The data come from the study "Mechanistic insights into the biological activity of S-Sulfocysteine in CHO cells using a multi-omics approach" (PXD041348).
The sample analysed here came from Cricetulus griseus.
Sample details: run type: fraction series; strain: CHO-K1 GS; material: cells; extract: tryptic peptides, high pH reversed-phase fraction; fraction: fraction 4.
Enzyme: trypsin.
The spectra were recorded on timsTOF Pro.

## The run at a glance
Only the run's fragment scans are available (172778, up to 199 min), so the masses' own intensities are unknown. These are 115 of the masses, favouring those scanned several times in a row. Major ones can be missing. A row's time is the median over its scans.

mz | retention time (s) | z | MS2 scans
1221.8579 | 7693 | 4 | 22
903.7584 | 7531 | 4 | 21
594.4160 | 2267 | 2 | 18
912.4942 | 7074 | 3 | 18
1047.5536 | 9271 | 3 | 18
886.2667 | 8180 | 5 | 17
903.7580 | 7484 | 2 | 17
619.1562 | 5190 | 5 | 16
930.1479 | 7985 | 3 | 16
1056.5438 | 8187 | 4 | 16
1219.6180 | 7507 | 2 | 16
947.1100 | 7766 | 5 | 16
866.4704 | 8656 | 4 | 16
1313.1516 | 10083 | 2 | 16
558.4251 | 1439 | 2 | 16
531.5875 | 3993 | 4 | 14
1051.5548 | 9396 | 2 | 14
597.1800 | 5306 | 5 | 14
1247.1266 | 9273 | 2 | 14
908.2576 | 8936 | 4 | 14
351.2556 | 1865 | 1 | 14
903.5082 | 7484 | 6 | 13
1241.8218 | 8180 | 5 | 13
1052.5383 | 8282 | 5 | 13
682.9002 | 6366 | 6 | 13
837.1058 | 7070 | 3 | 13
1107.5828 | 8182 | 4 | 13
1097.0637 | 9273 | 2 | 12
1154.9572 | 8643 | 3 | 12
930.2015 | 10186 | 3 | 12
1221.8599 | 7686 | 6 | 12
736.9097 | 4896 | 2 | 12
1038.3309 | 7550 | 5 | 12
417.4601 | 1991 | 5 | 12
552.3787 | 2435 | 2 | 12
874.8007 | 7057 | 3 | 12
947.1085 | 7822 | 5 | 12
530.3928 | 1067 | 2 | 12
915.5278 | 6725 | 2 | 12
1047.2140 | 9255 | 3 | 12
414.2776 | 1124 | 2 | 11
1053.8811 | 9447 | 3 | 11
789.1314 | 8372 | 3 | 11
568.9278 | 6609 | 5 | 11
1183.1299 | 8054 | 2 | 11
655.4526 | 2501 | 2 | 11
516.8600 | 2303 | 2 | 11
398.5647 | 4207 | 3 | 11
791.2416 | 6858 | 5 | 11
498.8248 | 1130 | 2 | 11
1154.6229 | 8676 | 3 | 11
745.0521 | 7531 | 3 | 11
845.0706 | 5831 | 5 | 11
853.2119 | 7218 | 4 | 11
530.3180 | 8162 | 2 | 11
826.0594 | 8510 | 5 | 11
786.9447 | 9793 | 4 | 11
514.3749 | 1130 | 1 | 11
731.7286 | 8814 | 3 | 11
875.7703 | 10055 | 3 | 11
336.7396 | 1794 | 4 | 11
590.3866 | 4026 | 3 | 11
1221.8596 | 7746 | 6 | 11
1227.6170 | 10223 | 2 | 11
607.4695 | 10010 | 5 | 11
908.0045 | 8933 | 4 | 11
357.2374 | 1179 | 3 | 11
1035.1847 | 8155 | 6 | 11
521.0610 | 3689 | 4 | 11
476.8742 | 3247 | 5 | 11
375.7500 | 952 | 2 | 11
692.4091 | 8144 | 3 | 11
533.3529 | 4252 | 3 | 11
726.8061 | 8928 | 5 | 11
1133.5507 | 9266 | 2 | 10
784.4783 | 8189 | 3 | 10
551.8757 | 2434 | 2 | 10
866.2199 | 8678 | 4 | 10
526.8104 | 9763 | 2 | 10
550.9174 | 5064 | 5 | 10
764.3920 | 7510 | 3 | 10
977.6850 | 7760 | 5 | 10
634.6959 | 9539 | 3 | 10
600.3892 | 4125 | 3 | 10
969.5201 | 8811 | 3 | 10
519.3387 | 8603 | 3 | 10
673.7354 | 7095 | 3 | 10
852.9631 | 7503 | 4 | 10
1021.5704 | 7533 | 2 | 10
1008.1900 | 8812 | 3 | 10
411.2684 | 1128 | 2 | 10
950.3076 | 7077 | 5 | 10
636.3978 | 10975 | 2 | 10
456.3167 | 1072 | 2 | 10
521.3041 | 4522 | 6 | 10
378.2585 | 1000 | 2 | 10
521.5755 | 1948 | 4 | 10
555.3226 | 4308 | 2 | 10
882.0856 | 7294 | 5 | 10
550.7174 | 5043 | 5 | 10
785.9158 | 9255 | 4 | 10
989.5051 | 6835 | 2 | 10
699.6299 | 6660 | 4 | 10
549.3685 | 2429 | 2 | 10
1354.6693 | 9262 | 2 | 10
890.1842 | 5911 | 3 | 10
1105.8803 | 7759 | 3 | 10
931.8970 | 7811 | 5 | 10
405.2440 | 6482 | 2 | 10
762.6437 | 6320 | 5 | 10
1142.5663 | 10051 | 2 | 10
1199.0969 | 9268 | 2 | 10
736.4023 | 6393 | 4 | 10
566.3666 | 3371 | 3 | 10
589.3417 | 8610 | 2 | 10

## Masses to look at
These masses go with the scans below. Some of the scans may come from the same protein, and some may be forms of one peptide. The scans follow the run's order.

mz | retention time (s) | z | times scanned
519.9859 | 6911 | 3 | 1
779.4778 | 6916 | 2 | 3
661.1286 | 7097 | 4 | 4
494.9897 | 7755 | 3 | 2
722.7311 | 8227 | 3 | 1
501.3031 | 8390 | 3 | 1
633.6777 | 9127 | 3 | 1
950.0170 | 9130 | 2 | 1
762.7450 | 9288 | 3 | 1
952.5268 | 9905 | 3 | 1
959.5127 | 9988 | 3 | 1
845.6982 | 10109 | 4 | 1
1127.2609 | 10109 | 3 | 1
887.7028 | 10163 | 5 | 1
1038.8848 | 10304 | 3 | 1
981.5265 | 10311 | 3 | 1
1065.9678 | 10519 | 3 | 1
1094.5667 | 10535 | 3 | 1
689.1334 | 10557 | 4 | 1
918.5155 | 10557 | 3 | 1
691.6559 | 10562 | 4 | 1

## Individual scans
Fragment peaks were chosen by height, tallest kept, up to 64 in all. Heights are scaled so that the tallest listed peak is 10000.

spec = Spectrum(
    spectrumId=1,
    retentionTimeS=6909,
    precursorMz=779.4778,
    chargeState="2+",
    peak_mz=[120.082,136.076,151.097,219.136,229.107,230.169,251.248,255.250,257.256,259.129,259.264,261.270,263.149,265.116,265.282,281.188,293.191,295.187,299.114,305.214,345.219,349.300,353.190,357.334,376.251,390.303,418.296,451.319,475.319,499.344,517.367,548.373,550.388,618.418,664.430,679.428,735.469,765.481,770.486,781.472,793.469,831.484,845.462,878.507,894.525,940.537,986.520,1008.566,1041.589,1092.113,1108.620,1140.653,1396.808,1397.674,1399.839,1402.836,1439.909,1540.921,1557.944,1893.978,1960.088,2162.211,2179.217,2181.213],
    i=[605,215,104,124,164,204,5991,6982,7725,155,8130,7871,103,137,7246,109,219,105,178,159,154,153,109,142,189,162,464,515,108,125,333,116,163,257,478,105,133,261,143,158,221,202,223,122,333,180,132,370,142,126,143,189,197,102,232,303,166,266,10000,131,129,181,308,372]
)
Fragment assignments: 451.319 is y1, 550.388 is y2, 664.430 is y3, 793.469 is y4, 940.537 is y5, 1041.589 is y6, 1140.653 is y7, 418.296 is b1, 517.367 is b2, 618.418 is b3, 765.481 is b4, 894.525 is b5, 1008.566 is b6, 390.303 is a1, 1557.944 is precursor, 120.082 is F immonium, 305.214 is intact tag
Top candidate: (tmtpro)-LVTFENVK(tmtpro), 0.90
From: Protein transport protein Sec31A (Sec31a, A0A9J7KCA8)

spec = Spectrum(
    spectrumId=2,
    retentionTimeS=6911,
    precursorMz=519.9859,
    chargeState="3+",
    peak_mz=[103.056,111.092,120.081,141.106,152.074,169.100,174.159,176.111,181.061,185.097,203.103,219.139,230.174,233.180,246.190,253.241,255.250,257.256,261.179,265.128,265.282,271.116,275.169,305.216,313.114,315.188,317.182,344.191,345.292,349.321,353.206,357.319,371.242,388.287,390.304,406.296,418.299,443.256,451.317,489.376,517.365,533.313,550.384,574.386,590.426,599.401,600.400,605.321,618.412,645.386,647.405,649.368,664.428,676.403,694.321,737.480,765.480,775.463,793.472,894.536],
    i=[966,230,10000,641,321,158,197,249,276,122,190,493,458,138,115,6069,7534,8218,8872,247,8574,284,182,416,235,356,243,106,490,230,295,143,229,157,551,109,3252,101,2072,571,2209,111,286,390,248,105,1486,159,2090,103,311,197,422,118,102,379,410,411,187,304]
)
The same neutral mass as scan 1, in a different charge state and at about the same time. Recurring here: scan 1's b1, b2, b3, b4, y1, y2, y3 and y4.
Fragment assignments: 451.317 is y1, 550.384 is y2, 664.428 is y3, 793.472 is y4, 418.299 is b1, 517.365 is b2, 618.412 is b3, 765.480 is b4, 647.405 is y3-NH3, 775.463 is y4-H2O, 600.400 is b3-H2O, 390.304 is a1, 489.376 is a2, 737.480 is a4, 120.081 is F immonium, 305.216 is intact tag
Top candidate: (tmtpro)-LVTFENVK(tmtpro), 0.99
From: Protein transport protein Sec31A (Sec31a, A0A9J7KCA8)

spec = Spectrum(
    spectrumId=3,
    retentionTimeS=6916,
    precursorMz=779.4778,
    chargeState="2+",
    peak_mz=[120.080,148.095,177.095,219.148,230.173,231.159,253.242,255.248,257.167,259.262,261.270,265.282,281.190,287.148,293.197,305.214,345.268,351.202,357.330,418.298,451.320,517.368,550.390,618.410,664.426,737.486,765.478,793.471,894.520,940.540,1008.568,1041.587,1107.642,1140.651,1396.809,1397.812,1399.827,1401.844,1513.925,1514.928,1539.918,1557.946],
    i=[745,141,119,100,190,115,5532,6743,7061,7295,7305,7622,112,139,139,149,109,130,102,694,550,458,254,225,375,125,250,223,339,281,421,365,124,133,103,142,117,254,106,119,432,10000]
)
The same precursor as scan 1 and at about the same time. The peaks in common include that scan's b6, y1, y2, y3, y4, y5, y6 and y7.
Fragment assignments: 451.320 is y1, 550.390 is y2, 664.426 is y3, 793.471 is y4, 940.540 is y5, 1041.587 is y6, 1140.651 is y7, 418.298 is b1, 517.368 is b2, 618.410 is b3, 765.478 is b4, 894.520 is b5, 1008.568 is b6, 1107.642 is b7, 737.486 is a4, 1557.946 is precursor, 120.080 is F immonium, 305.214 is intact tag
Top candidate: (tmtpro)-LVTFENVK(tmtpro), 0.90
From: Protein transport protein Sec31A (Sec31a, A0A9J7KCA8)

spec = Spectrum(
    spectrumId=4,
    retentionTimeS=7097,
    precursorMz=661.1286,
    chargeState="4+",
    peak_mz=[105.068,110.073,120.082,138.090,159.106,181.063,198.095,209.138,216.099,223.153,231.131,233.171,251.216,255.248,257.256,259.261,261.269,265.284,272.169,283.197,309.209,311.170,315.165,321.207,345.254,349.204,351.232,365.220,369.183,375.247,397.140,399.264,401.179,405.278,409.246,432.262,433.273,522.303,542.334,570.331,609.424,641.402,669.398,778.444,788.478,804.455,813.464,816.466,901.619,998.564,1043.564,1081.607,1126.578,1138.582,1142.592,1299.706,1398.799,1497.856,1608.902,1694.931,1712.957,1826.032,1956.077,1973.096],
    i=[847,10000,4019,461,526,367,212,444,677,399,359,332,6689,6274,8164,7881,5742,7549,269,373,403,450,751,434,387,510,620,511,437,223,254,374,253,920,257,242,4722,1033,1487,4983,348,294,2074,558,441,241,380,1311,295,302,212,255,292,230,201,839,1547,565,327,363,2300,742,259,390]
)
Fragment assignments: 522.303 is y4, 1299.706 is y8, 1398.799 is y9, 1497.856 is y10, 813.464 is y11(2+), 1712.957 is y12, 1826.032 is y13, 1973.096 is y14, 433.273 is b1, 570.331 is b2, 669.398 is b3, 816.466 is b4, 1608.902 is y11-NH3, 804.455 is y11-H2O(2+), 1694.931 is y12-H2O, 1956.077 is y14-NH3, 998.564 is b6-H2O, 405.278 is a1, 542.334 is a2, 641.402 is a3, 788.478 is a4, 216.099 is internal-SQ, 315.165 is internal-SQV, 110.073 is H immonium, 120.082 is F immonium
Top candidate: (tmtpro)-QHVFISQVVTEK(tmtpro)DFLSR, 0.99
From: Protein transport protein Sec31A (Sec31a, A0A9J7KCA8)

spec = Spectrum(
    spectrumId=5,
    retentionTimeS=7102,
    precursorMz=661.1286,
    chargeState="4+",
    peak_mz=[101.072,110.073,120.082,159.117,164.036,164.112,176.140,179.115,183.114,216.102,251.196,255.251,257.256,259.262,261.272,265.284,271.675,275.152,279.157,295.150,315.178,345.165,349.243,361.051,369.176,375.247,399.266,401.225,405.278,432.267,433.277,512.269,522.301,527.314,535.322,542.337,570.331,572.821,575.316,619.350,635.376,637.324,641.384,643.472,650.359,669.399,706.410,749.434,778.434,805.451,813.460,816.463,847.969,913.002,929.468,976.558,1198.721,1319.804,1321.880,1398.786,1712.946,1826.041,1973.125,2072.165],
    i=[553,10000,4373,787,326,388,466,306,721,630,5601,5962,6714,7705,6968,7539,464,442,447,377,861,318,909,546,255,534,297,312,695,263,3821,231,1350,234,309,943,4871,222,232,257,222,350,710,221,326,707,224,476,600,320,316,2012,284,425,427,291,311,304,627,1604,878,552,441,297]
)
Same precursor as scan 4 and at about the same time. Shared peaks include that scan's b3, b4, y4, y9, y11(2+), y12, y13 and y14.
Fragment assignments: 522.301 is y4, 637.324 is y5, 535.322 is y6(2+), 650.359 is y8(2+), 1398.786 is y9, 749.434 is y10(2+), 813.460 is y11(2+), 1712.946 is y12, 1826.041 is y13, 1973.125 is y14, 2072.165 is y15, 433.277 is b1, 570.331 is b2, 669.399 is b3, 816.463 is b4, 572.821 is b7(2+), 179.115 is y3-H2O(2+), 847.969 is y12-H2O(2+), 778.434 is b11-NH3(2+), 405.278 is a1, 542.337 is a2, 101.072 is Q immonium, 110.073 is H immonium, 120.082 is F immonium
Top candidate: (tmtpro)-QHVFISQVVTEK(tmtpro)DFLSR, 0.99
From: Protein transport protein Sec31A (Sec31a, A0A9J7KCA8)

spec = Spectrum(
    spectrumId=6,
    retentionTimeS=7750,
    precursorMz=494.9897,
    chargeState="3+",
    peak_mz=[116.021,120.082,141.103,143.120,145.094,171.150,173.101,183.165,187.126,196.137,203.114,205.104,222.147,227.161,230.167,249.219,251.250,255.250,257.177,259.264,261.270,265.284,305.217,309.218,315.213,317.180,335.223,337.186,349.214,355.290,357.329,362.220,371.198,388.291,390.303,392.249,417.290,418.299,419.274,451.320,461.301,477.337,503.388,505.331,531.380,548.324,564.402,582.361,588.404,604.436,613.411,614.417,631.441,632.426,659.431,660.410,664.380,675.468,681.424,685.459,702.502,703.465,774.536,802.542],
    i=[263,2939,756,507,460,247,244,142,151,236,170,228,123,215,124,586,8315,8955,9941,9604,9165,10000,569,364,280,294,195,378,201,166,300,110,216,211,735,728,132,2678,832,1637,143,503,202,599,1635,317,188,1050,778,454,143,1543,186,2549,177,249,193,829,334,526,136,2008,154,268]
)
Fragment assignments: 451.320 is y1, 582.361 is y2, 681.424 is y3, 418.299 is b1, 531.380 is b2, 632.426 is b3, 703.465 is b4, 802.542 is b5, 614.417 is b3-H2O, 685.459 is b4-H2O, 390.303 is a1, 503.388 is a2, 604.436 is a3, 675.468 is a4, 774.536 is a5
Top candidate: (tmtpro)-LITAVVMK(tmtpro), 0.99
From: Protein transport protein Sec31A (Sec31a, A0A9J7KCA8)

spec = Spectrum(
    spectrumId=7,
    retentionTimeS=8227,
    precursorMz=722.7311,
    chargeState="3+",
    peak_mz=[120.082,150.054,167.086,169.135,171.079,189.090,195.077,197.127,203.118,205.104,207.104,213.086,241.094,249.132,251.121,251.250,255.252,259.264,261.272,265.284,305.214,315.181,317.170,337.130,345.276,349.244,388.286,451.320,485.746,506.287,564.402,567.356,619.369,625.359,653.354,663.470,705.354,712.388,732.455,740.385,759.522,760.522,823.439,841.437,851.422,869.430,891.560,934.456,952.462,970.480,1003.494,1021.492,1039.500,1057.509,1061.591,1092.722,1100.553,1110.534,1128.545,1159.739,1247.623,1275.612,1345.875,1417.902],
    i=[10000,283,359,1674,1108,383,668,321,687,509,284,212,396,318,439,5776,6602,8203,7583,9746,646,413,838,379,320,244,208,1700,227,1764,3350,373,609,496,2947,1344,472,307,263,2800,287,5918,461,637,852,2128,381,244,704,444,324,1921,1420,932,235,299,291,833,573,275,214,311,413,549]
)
Fragment assignments: 451.320 is y1, 564.402 is y2, 663.470 is y3, 760.522 is y4, 891.560 is y5, 506.287 is b2, 653.354 is b3, 740.385 is b4, 869.430 is b5, 970.480 is b6, 1057.509 is b7, 1128.545 is b8, 1275.612 is b9, 851.422 is b5-H2O, 952.462 is b6-H2O, 1039.500 is b7-H2O, 1110.534 is b8-H2O, 625.359 is a3, 712.388 is a4, 841.437 is a5, 1100.553 is a8, 1247.623 is a9, 197.127 is internal-PV, 120.082 is F immonium, 305.214 is intact tag
Top candidate: (tmtpro)-SNFSETSAFMPVLK(tmtpro), 0.99
From: Protein transport protein Sec31A (Sec31a, A0A9J7KCA8)

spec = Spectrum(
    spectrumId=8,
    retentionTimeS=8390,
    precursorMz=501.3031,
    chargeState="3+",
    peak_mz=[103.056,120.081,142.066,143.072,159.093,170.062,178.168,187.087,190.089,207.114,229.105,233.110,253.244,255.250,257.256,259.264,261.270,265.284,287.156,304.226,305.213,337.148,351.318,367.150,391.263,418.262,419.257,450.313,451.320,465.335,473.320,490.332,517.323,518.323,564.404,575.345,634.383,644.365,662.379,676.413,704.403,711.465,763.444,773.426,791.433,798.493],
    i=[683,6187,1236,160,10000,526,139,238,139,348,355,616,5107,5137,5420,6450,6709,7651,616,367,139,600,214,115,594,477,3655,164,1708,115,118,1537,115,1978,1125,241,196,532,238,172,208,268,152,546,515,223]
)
Fragment assignments: 451.320 is y1, 564.404 is y2, 711.465 is y3, 798.493 is y4, 419.257 is b1, 518.323 is b2, 704.403 is b3, 791.433 is b4, 773.426 is b4-H2O, 391.263 is a1, 490.332 is a2, 676.413 is a3, 763.444 is a4, 120.081 is F immonium, 159.093 is W immonium, 305.213 is intact tag
Top candidate: (tmtpro)-NVWSFLK(tmtpro), 0.99
From: Protein transport protein Sec31A (Sec31a, A0A9J7KCA8)

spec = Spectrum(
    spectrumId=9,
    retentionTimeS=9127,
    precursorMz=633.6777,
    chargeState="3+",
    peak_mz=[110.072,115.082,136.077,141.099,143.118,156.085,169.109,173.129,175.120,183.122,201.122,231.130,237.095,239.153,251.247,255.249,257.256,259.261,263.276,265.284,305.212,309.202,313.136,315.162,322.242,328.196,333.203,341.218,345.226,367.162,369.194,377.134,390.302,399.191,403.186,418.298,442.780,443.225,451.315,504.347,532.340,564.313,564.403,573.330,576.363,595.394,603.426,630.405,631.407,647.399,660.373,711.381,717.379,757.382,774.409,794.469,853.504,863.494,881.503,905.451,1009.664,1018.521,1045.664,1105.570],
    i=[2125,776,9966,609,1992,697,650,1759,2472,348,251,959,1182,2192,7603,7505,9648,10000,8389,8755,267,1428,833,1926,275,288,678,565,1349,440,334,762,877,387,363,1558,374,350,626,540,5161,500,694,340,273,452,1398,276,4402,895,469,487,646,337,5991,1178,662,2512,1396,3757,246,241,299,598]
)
Fragment assignments: 175.120 is y1, 345.226 is y3, 573.330 is y5, 660.373 is y6, 717.379 is y7, 774.409 is y8, 905.451 is y9, 1018.521 is y10, 1105.570 is y11, 418.298 is b1, 532.340 is b2, 631.407 is b3, 794.469 is b4, 881.503 is b5, 328.196 is y3-NH3, 443.225 is y4-NH3, 757.382 is y8-NH3, 863.494 is b5-H2O, 390.302 is a1, 504.347 is a2, 603.426 is a3, 853.504 is a5, 136.077 is Y immonium, 305.212 is intact tag
Top candidate: (tmtpro)-INVYSIMGGSIDGLR, 0.99
From: Protein transport protein Sec31A (Sec31a, A0A9J7KCA8)

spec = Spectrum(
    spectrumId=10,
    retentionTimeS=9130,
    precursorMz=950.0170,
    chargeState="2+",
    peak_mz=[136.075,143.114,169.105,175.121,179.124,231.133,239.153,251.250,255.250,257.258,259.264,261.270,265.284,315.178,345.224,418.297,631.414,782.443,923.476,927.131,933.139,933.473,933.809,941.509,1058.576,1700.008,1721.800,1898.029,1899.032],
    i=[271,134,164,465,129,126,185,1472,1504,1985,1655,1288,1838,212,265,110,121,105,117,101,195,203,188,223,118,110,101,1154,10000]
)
The same neutral mass as scan 9, at another charge and at about the same time. Shared peaks include scan 9's b1, b3, y1 and y3.
Fragment assignments: 175.121 is y1, 345.224 is y3, 418.297 is b1, 631.414 is b3, 941.509 is precursor-NH3(2+), 1899.032 is precursor, 136.075 is Y immonium
Top candidate: (tmtpro)-INVYSIMGGSIDGLR, 0.90
From: Protein transport protein Sec31A (Sec31a, A0A9J7KCA8)

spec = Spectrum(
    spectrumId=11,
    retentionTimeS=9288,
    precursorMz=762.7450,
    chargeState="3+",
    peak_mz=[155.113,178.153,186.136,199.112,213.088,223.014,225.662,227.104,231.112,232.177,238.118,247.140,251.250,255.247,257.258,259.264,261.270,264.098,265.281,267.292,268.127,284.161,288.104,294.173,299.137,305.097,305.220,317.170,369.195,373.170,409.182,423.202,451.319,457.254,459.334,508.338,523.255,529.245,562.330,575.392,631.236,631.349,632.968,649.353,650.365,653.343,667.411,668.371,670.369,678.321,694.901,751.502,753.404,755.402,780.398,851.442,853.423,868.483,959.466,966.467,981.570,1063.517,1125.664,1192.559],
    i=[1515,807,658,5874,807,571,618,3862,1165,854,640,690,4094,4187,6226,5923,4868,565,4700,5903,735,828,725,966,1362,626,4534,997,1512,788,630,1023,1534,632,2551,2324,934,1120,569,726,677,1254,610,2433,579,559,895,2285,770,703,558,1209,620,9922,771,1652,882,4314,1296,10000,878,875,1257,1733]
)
Fragment assignments: 451.319 is y1, 508.338 is y2, 668.371 is y3, 755.402 is y4, 868.483 is y5, 981.570 is y6, 562.330 is b2, 780.398 is b4, 851.442 is b5, 966.467 is b6, 1063.517 is b7, 1192.559 is b8, 369.195 is y4-H2O(2+), 631.349 is b3-H2O
Top candidate: (tmtpro)-AWSMADPELLLSC(cam)GK(tmtpro), 0.99
From: Protein transport protein Sec31A (Sec31a, A0A9J7KCA8)

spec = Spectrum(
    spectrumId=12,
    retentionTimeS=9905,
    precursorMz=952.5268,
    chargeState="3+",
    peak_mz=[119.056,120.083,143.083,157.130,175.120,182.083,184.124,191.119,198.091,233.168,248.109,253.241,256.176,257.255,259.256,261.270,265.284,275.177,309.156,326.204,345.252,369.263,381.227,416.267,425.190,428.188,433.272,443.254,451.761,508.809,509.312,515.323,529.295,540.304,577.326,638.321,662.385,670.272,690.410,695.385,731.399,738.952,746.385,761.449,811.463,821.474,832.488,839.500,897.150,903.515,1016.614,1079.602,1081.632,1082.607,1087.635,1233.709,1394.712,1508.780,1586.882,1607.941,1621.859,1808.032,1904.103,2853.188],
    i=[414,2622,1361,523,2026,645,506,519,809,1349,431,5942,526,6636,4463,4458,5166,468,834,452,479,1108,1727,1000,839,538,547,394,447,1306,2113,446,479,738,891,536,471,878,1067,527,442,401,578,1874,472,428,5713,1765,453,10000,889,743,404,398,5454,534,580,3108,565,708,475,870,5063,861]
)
Fragment assignments: 175.120 is y1, 416.267 is y3, 515.323 is y4, 839.500 is y7, 1081.632 is y9, 1508.780 is y13, 1621.859 is y14, 433.272 is b1, 577.326 is b3, 690.410 is b4, 761.449 is b5, 832.488 is b6, 903.515 is b7, 1016.614 is b8, 1087.635 is b9, 1394.712 is y12-NH3, 746.385 is y13-NH3(2+), 120.083 is F immonium
Top candidate: (tmtpro)-QGSIAAALAFLPDNTNQPNIVQLR, 0.99
From: Protein transport protein Sec31A (Sec31a, A0A9J7KCA8)

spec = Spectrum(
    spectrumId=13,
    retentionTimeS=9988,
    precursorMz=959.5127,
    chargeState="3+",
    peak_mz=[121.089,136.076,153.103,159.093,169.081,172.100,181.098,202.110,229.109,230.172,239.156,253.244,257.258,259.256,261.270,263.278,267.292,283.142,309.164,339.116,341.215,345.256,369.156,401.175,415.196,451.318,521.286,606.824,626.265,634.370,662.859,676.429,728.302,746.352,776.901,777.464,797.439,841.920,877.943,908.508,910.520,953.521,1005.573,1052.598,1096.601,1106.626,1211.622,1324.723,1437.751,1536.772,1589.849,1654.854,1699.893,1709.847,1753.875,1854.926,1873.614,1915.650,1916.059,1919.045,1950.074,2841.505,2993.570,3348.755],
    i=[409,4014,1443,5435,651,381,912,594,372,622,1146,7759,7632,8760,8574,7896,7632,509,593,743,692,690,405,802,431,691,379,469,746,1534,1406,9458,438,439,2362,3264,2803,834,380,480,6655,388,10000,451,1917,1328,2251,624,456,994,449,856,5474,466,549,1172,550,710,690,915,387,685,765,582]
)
Fragment assignments: 451.318 is y1, 676.429 is y4, 777.464 is y5, 908.508 is y6, 1005.573 is y7, 1106.626 is y8, 662.859 is y10(2+), 776.901 is y12(2+), 521.286 is b2, 634.370 is b3, 797.439 is b4, 910.520 is b5, 1096.601 is b6, 1211.622 is b7, 1324.723 is b8, 1699.893 is b11, 1753.875 is b12-NH3, 1854.926 is b13-NH3, 953.521 is precursor-H2O(3+), 415.196 is internal-IWD, 136.076 is Y immonium, 159.093 is W immonium
Top candidate: (tmtpro)-SEIYIWDLNNFATPMTPGAK(tmtpro), 0.99
From: Protein transport protein Sec31A (Sec31a, A0A9J7KCA8)

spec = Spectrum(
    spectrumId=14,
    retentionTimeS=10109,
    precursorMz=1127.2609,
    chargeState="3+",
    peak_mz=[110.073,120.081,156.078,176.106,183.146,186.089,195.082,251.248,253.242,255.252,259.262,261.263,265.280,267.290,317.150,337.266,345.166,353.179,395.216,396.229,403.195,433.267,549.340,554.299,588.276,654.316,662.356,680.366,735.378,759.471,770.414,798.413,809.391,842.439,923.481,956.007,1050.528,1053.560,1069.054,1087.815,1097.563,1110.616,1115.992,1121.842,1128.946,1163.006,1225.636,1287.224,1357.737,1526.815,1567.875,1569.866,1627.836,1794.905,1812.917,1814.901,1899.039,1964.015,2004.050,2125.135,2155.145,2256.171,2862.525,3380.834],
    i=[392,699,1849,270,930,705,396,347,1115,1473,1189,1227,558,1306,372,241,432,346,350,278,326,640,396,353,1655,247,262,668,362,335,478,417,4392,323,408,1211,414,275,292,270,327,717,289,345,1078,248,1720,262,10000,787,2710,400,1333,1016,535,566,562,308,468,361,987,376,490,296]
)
Fragment assignments: 156.078 is y1, 809.391 is y7, 1050.528 is y9, 1357.737 is y12, 1567.875 is y14, 956.007 is y18(2+), 2155.145 is y20, 1110.616 is b8, 1225.636 is b9, 1627.836 is b13, 1812.917 is b15, 1069.054 is y20-H2O(2+), 1794.905 is b15-H2O, 186.089 is internal-GQ, 396.229 is internal-GQPL, 549.340 is internal-PPLQI, 588.276 is internal-PFGTGQ, 110.073 is H immonium, 120.081 is F immonium
Top candidate: (tmtpro)-LSSSFGNLDPFGTGQPLPPLQIPQQTAQH, 0.90
From: Protein transport protein Sec31A (Sec31a, A0A9J7KCA8)

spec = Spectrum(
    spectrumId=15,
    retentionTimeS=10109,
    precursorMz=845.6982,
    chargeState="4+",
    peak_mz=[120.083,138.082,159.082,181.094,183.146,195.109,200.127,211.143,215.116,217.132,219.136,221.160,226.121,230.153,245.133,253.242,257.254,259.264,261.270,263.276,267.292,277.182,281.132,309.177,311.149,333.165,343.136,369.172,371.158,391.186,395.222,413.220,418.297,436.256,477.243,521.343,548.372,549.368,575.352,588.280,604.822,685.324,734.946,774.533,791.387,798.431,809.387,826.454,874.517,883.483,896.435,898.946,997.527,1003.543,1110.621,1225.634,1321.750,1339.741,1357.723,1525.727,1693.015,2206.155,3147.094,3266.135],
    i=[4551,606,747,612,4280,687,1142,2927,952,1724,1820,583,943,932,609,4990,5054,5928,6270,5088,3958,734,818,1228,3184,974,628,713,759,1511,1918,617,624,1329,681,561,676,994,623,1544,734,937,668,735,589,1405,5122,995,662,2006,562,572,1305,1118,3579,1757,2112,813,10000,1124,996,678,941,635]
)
The same neutral mass as scan 14, in a different charge state and at about the same time. Shared peaks include that scan's b8, b9, y7 and y12.
Fragment assignments: 809.387 is y7, 1357.723 is y12, 418.297 is b1, 826.454 is b5, 883.483 is b6, 997.527 is b7, 1110.621 is b8, 1225.634 is b9, 436.256 is internal-QPLP, 588.280 is internal-PFGTGQ, 120.083 is F immonium
Top candidate: (tmtpro)-LSSSFGNLDPFGTGQPLPPLQIPQQTAQH, 0.90
From: Protein transport protein Sec31A (Sec31a, A0A9J7KCA8)

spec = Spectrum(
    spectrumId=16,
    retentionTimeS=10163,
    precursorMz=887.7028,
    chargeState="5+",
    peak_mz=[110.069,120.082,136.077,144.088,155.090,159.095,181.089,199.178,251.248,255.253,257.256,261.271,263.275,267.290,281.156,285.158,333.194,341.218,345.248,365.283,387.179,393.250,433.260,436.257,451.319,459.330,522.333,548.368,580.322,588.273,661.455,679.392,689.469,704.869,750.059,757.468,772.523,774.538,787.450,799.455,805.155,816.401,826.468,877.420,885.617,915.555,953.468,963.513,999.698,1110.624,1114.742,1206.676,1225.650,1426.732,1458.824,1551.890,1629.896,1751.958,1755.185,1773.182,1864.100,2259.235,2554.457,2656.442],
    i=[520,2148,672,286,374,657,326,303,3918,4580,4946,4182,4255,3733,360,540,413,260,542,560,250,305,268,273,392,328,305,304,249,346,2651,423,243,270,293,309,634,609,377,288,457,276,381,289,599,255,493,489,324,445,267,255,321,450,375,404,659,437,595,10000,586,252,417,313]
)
Compared with scan 15, the neutral mass is about 1054.71 Da heavier. The peaks in common include scan 15's b5, b8 and b9. Moved by the same mass: scan 15's y7 to 1864.100 (y14 here).
Fragment assignments: 451.319 is y1, 661.455 is y3, 774.538 is y4, 1864.100 is y14, 679.392 is b4, 826.468 is b5, 1110.624 is b8, 1225.650 is b9, 110.069 is H immonium, 120.082 is F immonium
Top candidate: (tmtpro)-LSSSFGNLDPFGTGQPLPPLQIPQQTAQHSIVLPLK(tmtpro), 0.60
From: Protein transport protein Sec31A (Sec31a, A0A9J7KCA8), if the peptide is right

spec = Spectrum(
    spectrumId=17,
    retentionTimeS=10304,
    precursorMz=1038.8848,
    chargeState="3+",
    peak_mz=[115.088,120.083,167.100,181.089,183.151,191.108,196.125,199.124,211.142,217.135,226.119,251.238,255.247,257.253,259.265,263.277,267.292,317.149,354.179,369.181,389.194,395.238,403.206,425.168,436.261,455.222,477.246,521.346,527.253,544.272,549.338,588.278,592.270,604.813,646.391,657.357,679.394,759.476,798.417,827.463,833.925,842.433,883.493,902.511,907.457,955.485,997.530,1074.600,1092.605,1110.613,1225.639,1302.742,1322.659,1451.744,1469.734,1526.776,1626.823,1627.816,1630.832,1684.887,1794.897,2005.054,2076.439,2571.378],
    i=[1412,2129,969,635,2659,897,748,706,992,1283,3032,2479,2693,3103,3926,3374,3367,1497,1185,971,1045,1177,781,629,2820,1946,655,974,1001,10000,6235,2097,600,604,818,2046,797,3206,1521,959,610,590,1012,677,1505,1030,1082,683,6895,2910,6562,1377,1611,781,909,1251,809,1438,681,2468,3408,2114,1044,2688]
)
Compared with scan 14, this peptide measures about 265.13 Da lighter. Shared peaks include that scan's b8, b9 and b13. Shifted by that mass: scan 14's y7 to 544.272 (y5 here), y12 to 1092.605 (y10 here), y14 to 1302.742 (y12 here).
Fragment assignments: 544.272 is y5, 657.357 is y6, 1092.605 is y10, 1302.742 is y12, 2005.054 is y19, 679.394 is b4, 883.493 is b6, 997.530 is b7, 1110.613 is b8, 1225.639 is b9, 1526.776 is b12, 1627.816 is b13, 2571.378 is b22, 1074.600 is y10-H2O, 1451.744 is b11-H2O, 1794.897 is b15-H2O, 183.151 is internal-PL-CO, 211.142 is internal-PL, 226.119 is internal-QP, 354.179 is internal-PQQ, 455.222 is internal-PQQT, 549.338 is internal-PPLQI, 588.278 is internal-PFGTGQ, 646.391 is internal-PLPPLQ, 120.083 is F immonium
Top candidate: (tmtpro)-LSSSFGNLDPFGTGQPLPPLQIPQQTA, 0.90
From: Protein transport protein Sec31A (Sec31a, A0A9J7KCA8)

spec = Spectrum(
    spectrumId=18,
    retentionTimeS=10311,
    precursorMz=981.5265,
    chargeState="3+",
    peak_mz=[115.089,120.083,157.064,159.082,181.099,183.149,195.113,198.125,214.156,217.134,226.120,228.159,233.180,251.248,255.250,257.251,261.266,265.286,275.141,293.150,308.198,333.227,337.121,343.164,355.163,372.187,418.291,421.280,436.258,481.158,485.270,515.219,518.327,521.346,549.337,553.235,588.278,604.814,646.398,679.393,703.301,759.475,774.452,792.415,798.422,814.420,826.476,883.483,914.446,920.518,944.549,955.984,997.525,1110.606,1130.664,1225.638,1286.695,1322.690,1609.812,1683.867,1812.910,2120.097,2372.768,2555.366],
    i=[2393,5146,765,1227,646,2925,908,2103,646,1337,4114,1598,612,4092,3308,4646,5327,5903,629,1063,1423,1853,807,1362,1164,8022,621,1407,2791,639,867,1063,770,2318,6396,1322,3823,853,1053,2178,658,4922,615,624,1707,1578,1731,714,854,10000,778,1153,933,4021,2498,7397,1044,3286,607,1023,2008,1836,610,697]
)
Relative to scan 17, the neutral mass is about 172.07 Da lighter. Shared peaks include that scan's b4, b6, b7, b8 and b9. Shifted by that mass: scan 17's y5 to 372.187 (y3 here), y6 to 485.270 (y4 here), y10 to 920.518 (y8 here), y12 to 1130.664 (y10 here).
Fragment assignments: 372.187 is y3, 485.270 is y4, 920.518 is y8, 1130.664 is y10, 679.393 is b4, 883.483 is b6, 997.525 is b7, 1110.606 is b8, 1225.638 is b9, 1322.690 is b10, 1812.910 is b15, 2120.097 is b18, 355.163 is y3-NH3, 1609.812 is b13-H2O, 308.198 is internal-PLP, 421.280 is internal-LPPL, 436.258 is internal-QPLP, 549.337 is internal-PPLQI, 588.278 is internal-PFGTGQ, 120.083 is F immonium
Top candidate: (tmtpro)-LSSSFGNLDPFGTGQPLPPLQIPQQ, 0.99
From: Protein transport protein Sec31A (Sec31a, A0A9J7KCA8)

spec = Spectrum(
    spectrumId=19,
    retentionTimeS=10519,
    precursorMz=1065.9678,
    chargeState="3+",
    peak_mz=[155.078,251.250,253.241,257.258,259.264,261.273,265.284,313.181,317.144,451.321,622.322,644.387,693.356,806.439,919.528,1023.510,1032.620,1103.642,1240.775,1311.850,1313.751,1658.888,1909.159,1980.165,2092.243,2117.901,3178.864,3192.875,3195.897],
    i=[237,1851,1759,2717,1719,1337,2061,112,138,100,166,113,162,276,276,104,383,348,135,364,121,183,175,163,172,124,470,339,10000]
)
Fragment assignments: 451.321 is y1, 1240.775 is y5, 1311.850 is y6, 1909.159 is y12, 1980.165 is y13, 622.322 is b3, 693.356 is b4, 806.439 is b5, 919.528 is b6, 1032.620 is b7, 1103.642 is b8, 1658.888 is b14, 3195.897 is precursor
Top candidate: (tmtpro)-MADAIILAIAGGQELLAQTQK(tmtpro)K(tmtpro), 0.90
From: Protein transport protein Sec31A (Sec31a, A0A9J7KCA8)

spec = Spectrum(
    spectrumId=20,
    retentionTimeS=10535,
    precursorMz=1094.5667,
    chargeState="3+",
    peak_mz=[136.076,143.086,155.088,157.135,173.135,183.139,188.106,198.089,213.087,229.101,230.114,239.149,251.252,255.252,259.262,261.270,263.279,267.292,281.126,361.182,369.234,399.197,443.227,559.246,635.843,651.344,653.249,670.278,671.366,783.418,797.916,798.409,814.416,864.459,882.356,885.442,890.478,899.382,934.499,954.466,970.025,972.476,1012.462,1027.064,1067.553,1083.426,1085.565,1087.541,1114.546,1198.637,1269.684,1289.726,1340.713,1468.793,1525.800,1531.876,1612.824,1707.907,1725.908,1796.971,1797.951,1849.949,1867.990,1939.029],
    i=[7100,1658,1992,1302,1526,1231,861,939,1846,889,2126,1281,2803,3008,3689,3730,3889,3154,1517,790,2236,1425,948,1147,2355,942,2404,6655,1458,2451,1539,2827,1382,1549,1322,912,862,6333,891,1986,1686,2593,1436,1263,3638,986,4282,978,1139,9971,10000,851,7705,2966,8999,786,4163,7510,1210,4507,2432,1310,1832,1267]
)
Fragment assignments: 230.114 is y2, 899.382 is y8, 1012.462 is y9, 651.344 is b3, 814.416 is b4, 885.442 is b5, 972.476 is b6, 1085.565 is b7, 1198.637 is b8, 1269.684 is b9, 1340.713 is b10, 1468.793 is b11, 1525.800 is b12, 1612.824 is b13, 1725.908 is b14, 1796.971 is b15, 1867.990 is b16, 1939.029 is b17, 213.087 is y2-NH3, 670.278 is y6-NH3, 882.356 is y8-NH3, 954.466 is b6-H2O, 1067.553 is b7-H2O, 1707.907 is b14-H2O, 1849.949 is b16-H2O, 136.076 is Y immonium
Top candidate: (tmtpro)-MSQYASLLAAQGSIAAALAFLPDNTNQPN, 0.99
From: Protein transport protein Sec31A (Sec31a, A0A9J7KCA8)

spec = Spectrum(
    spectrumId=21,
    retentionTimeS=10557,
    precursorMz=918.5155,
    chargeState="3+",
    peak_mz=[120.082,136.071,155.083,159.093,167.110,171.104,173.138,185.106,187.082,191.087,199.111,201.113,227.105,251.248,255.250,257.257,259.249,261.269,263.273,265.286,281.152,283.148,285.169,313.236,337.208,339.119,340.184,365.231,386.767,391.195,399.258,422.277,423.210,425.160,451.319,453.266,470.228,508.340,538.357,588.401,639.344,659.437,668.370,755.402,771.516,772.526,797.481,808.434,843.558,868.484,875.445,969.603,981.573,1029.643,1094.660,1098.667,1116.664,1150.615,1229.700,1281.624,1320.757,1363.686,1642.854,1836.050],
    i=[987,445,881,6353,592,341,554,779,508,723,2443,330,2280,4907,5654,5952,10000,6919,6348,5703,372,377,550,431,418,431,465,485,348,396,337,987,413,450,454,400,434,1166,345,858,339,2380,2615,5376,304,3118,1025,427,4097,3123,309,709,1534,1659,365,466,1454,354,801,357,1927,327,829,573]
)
Against scan 11, the neutral mass is about 467.31 Da heavier. Shared peaks include that scan's y1, y2, y3, y4, y5 and y6. Moved by the same mass: scan 11's b2 to 1029.643 (b7 here).
Fragment assignments: 451.319 is y1, 508.340 is y2, 668.370 is y3, 755.402 is y4, 868.484 is y5, 981.573 is y6, 1094.660 is y7, 1320.757 is y9, 588.401 is b3, 659.437 is b4, 772.526 is b5, 843.558 is b6, 1029.643 is b7, 1116.664 is b8, 1098.667 is b8-H2O, 1229.700 is b9-H2O, 340.184 is internal-PEL, 453.266 is internal-PELL, 159.093 is W immonium
Top candidate: (tmtpro)-GILAIAWSMADPELLLSC(cam)GK(tmtpro), 0.99
From: Protein transport protein Sec31A (Sec31a, A0A9J7KCA8)

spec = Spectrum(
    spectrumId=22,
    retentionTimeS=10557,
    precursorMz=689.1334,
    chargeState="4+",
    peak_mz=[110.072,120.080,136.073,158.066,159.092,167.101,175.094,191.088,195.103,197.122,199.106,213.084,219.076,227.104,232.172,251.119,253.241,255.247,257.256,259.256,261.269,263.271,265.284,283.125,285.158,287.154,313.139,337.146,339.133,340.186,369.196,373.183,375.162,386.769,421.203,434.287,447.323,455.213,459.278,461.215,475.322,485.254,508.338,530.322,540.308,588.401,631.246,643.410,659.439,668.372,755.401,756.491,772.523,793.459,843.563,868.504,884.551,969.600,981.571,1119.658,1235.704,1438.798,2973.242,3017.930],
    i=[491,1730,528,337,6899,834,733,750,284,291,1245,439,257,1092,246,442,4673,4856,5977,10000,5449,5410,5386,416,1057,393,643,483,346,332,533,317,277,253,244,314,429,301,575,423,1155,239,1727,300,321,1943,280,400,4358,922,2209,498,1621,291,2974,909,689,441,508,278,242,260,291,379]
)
Same neutral mass as scan 21, in a different charge state and at about the same time. Shared peaks include that scan's b3, b4, b5, b6, y2, y3, y4 and y6.
Fragment assignments: 508.338 is y2, 668.372 is y3, 755.401 is y4, 981.571 is y6, 475.322 is b2, 588.401 is b3, 659.439 is b4, 772.523 is b5, 843.563 is b6, 434.287 is y1-NH3, 369.196 is y4-H2O(2+), 447.323 is a2, 340.186 is internal-PEL, 455.213 is internal-DPEL, 159.092 is W immonium
Top candidate: (tmtpro)-GILAIAWSMADPELLLSC(cam)GK(tmtpro), 0.99
From: Protein transport protein Sec31A (Sec31a, A0A9J7KCA8)

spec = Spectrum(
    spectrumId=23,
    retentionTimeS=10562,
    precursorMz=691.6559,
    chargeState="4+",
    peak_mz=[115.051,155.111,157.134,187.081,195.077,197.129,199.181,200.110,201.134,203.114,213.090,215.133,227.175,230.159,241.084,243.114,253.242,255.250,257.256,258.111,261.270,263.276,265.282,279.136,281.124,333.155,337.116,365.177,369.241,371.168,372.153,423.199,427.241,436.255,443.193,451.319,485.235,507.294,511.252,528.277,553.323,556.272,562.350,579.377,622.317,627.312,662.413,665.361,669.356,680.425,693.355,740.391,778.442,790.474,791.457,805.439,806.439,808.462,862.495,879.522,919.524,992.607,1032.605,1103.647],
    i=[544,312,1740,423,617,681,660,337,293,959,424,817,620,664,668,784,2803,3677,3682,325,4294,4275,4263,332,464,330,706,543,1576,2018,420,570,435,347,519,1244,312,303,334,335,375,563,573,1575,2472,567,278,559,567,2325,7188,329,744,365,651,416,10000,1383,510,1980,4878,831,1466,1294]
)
Against scan 19, the neutral mass is about 432.29 Da lighter. Shared peaks include scan 19's b3, b4, b5, b6, b7, b8 and y1.
Fragment assignments: 451.319 is y1, 579.377 is y2, 680.425 is y3, 879.522 is y5, 992.607 is y6, 436.255 is b1, 507.294 is b2, 622.317 is b3, 693.355 is b4, 806.439 is b5, 919.524 is b6, 1032.605 is b7, 1103.647 is b8, 562.350 is y2-NH3, 662.413 is y3-H2O, 790.474 is y4-H2O, 791.457 is y4-NH3, 862.495 is y5-NH3, 665.361 is a4, 778.442 is a5, 115.051 is internal-GG, 199.181 is internal-II-CO, 227.175 is internal-II, 372.153 is internal-GGQE
Top candidate: (tmtpro)-MADAIILAIAGGQELLAQTQK(tmtpro), 0.99
From: Protein transport protein Sec31A (Sec31a, A0A9J7KCA8)

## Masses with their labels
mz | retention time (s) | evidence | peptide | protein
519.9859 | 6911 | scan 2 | (tmtpro)-LVTFENVK(tmtpro) | Sec31a
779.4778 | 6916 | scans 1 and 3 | (tmtpro)-LVTFENVK(tmtpro) | Sec31a
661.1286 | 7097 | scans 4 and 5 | (tmtpro)-QHVFISQVVTEK(tmtpro)DFLSR | Sec31a
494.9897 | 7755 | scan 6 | (tmtpro)-LITAVVMK(tmtpro) | Sec31a
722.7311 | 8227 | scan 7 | (tmtpro)-SNFSETSAFMPVLK(tmtpro) | Sec31a
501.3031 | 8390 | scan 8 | (tmtpro)-NVWSFLK(tmtpro) | Sec31a
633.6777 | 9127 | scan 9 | (tmtpro)-INVYSIMGGSIDGLR | Sec31a
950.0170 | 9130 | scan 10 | (tmtpro)-INVYSIMGGSIDGLR | Sec31a
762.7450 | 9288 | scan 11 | (tmtpro)-AWSMADPELLLSC(cam)GK(tmtpro) | Sec31a
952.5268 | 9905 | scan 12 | (tmtpro)-QGSIAAALAFLPDNTNQPNIVQLR | Sec31a
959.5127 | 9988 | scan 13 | (tmtpro)-SEIYIWDLNNFATPMTPGAK(tmtpro) | Sec31a
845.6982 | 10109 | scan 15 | (tmtpro)-LSSSFGNLDPFGTGQPLPPLQIPQQTAQH | Sec31a
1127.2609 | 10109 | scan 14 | (tmtpro)-LSSSFGNLDPFGTGQPLPPLQIPQQTAQH | Sec31a
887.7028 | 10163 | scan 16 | (tmtpro)-LSSSFGNLDPFGTGQPLPPLQIPQQTAQHSIVLPLK(tmtpro) (uncertain) | Sec31a, if the peptide is right
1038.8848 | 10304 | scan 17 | (tmtpro)-LSSSFGNLDPFGTGQPLPPLQIPQQTA | Sec31a
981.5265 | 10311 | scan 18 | (tmtpro)-LSSSFGNLDPFGTGQPLPPLQIPQQ | Sec31a
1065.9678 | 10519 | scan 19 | (tmtpro)-MADAIILAIAGGQELLAQTQK(tmtpro)K(tmtpro) | Sec31a
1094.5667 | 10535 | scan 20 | (tmtpro)-MSQYASLLAAQGSIAAALAFLPDNTNQPN | Sec31a
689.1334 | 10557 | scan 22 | (tmtpro)-GILAIAWSMADPELLLSC(cam)GK(tmtpro) | Sec31a
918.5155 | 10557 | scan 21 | (tmtpro)-GILAIAWSMADPELLLSC(cam)GK(tmtpro) | Sec31a
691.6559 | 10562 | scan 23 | (tmtpro)-MADAIILAIAGGQELLAQTQK(tmtpro) | Sec31a

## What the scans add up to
- Scans 1, 2, 3, 4, 5, 6, 7, 8, 9, 10, 11, 12, 13, 14, 15, 17, 18, 19, 20, 21, 22 and 23: 16 peptides of Protein transport protein Sec31A (Sec31a, A0A9J7KCA8). These scans cover residues 145-164, 262-281, 328-342, 349-377, 404-411, 425-441, 472-478, 595-616, 628-635, 750-783 and 1226-1239 of its 1250 residues. Scan 16 may belong here too.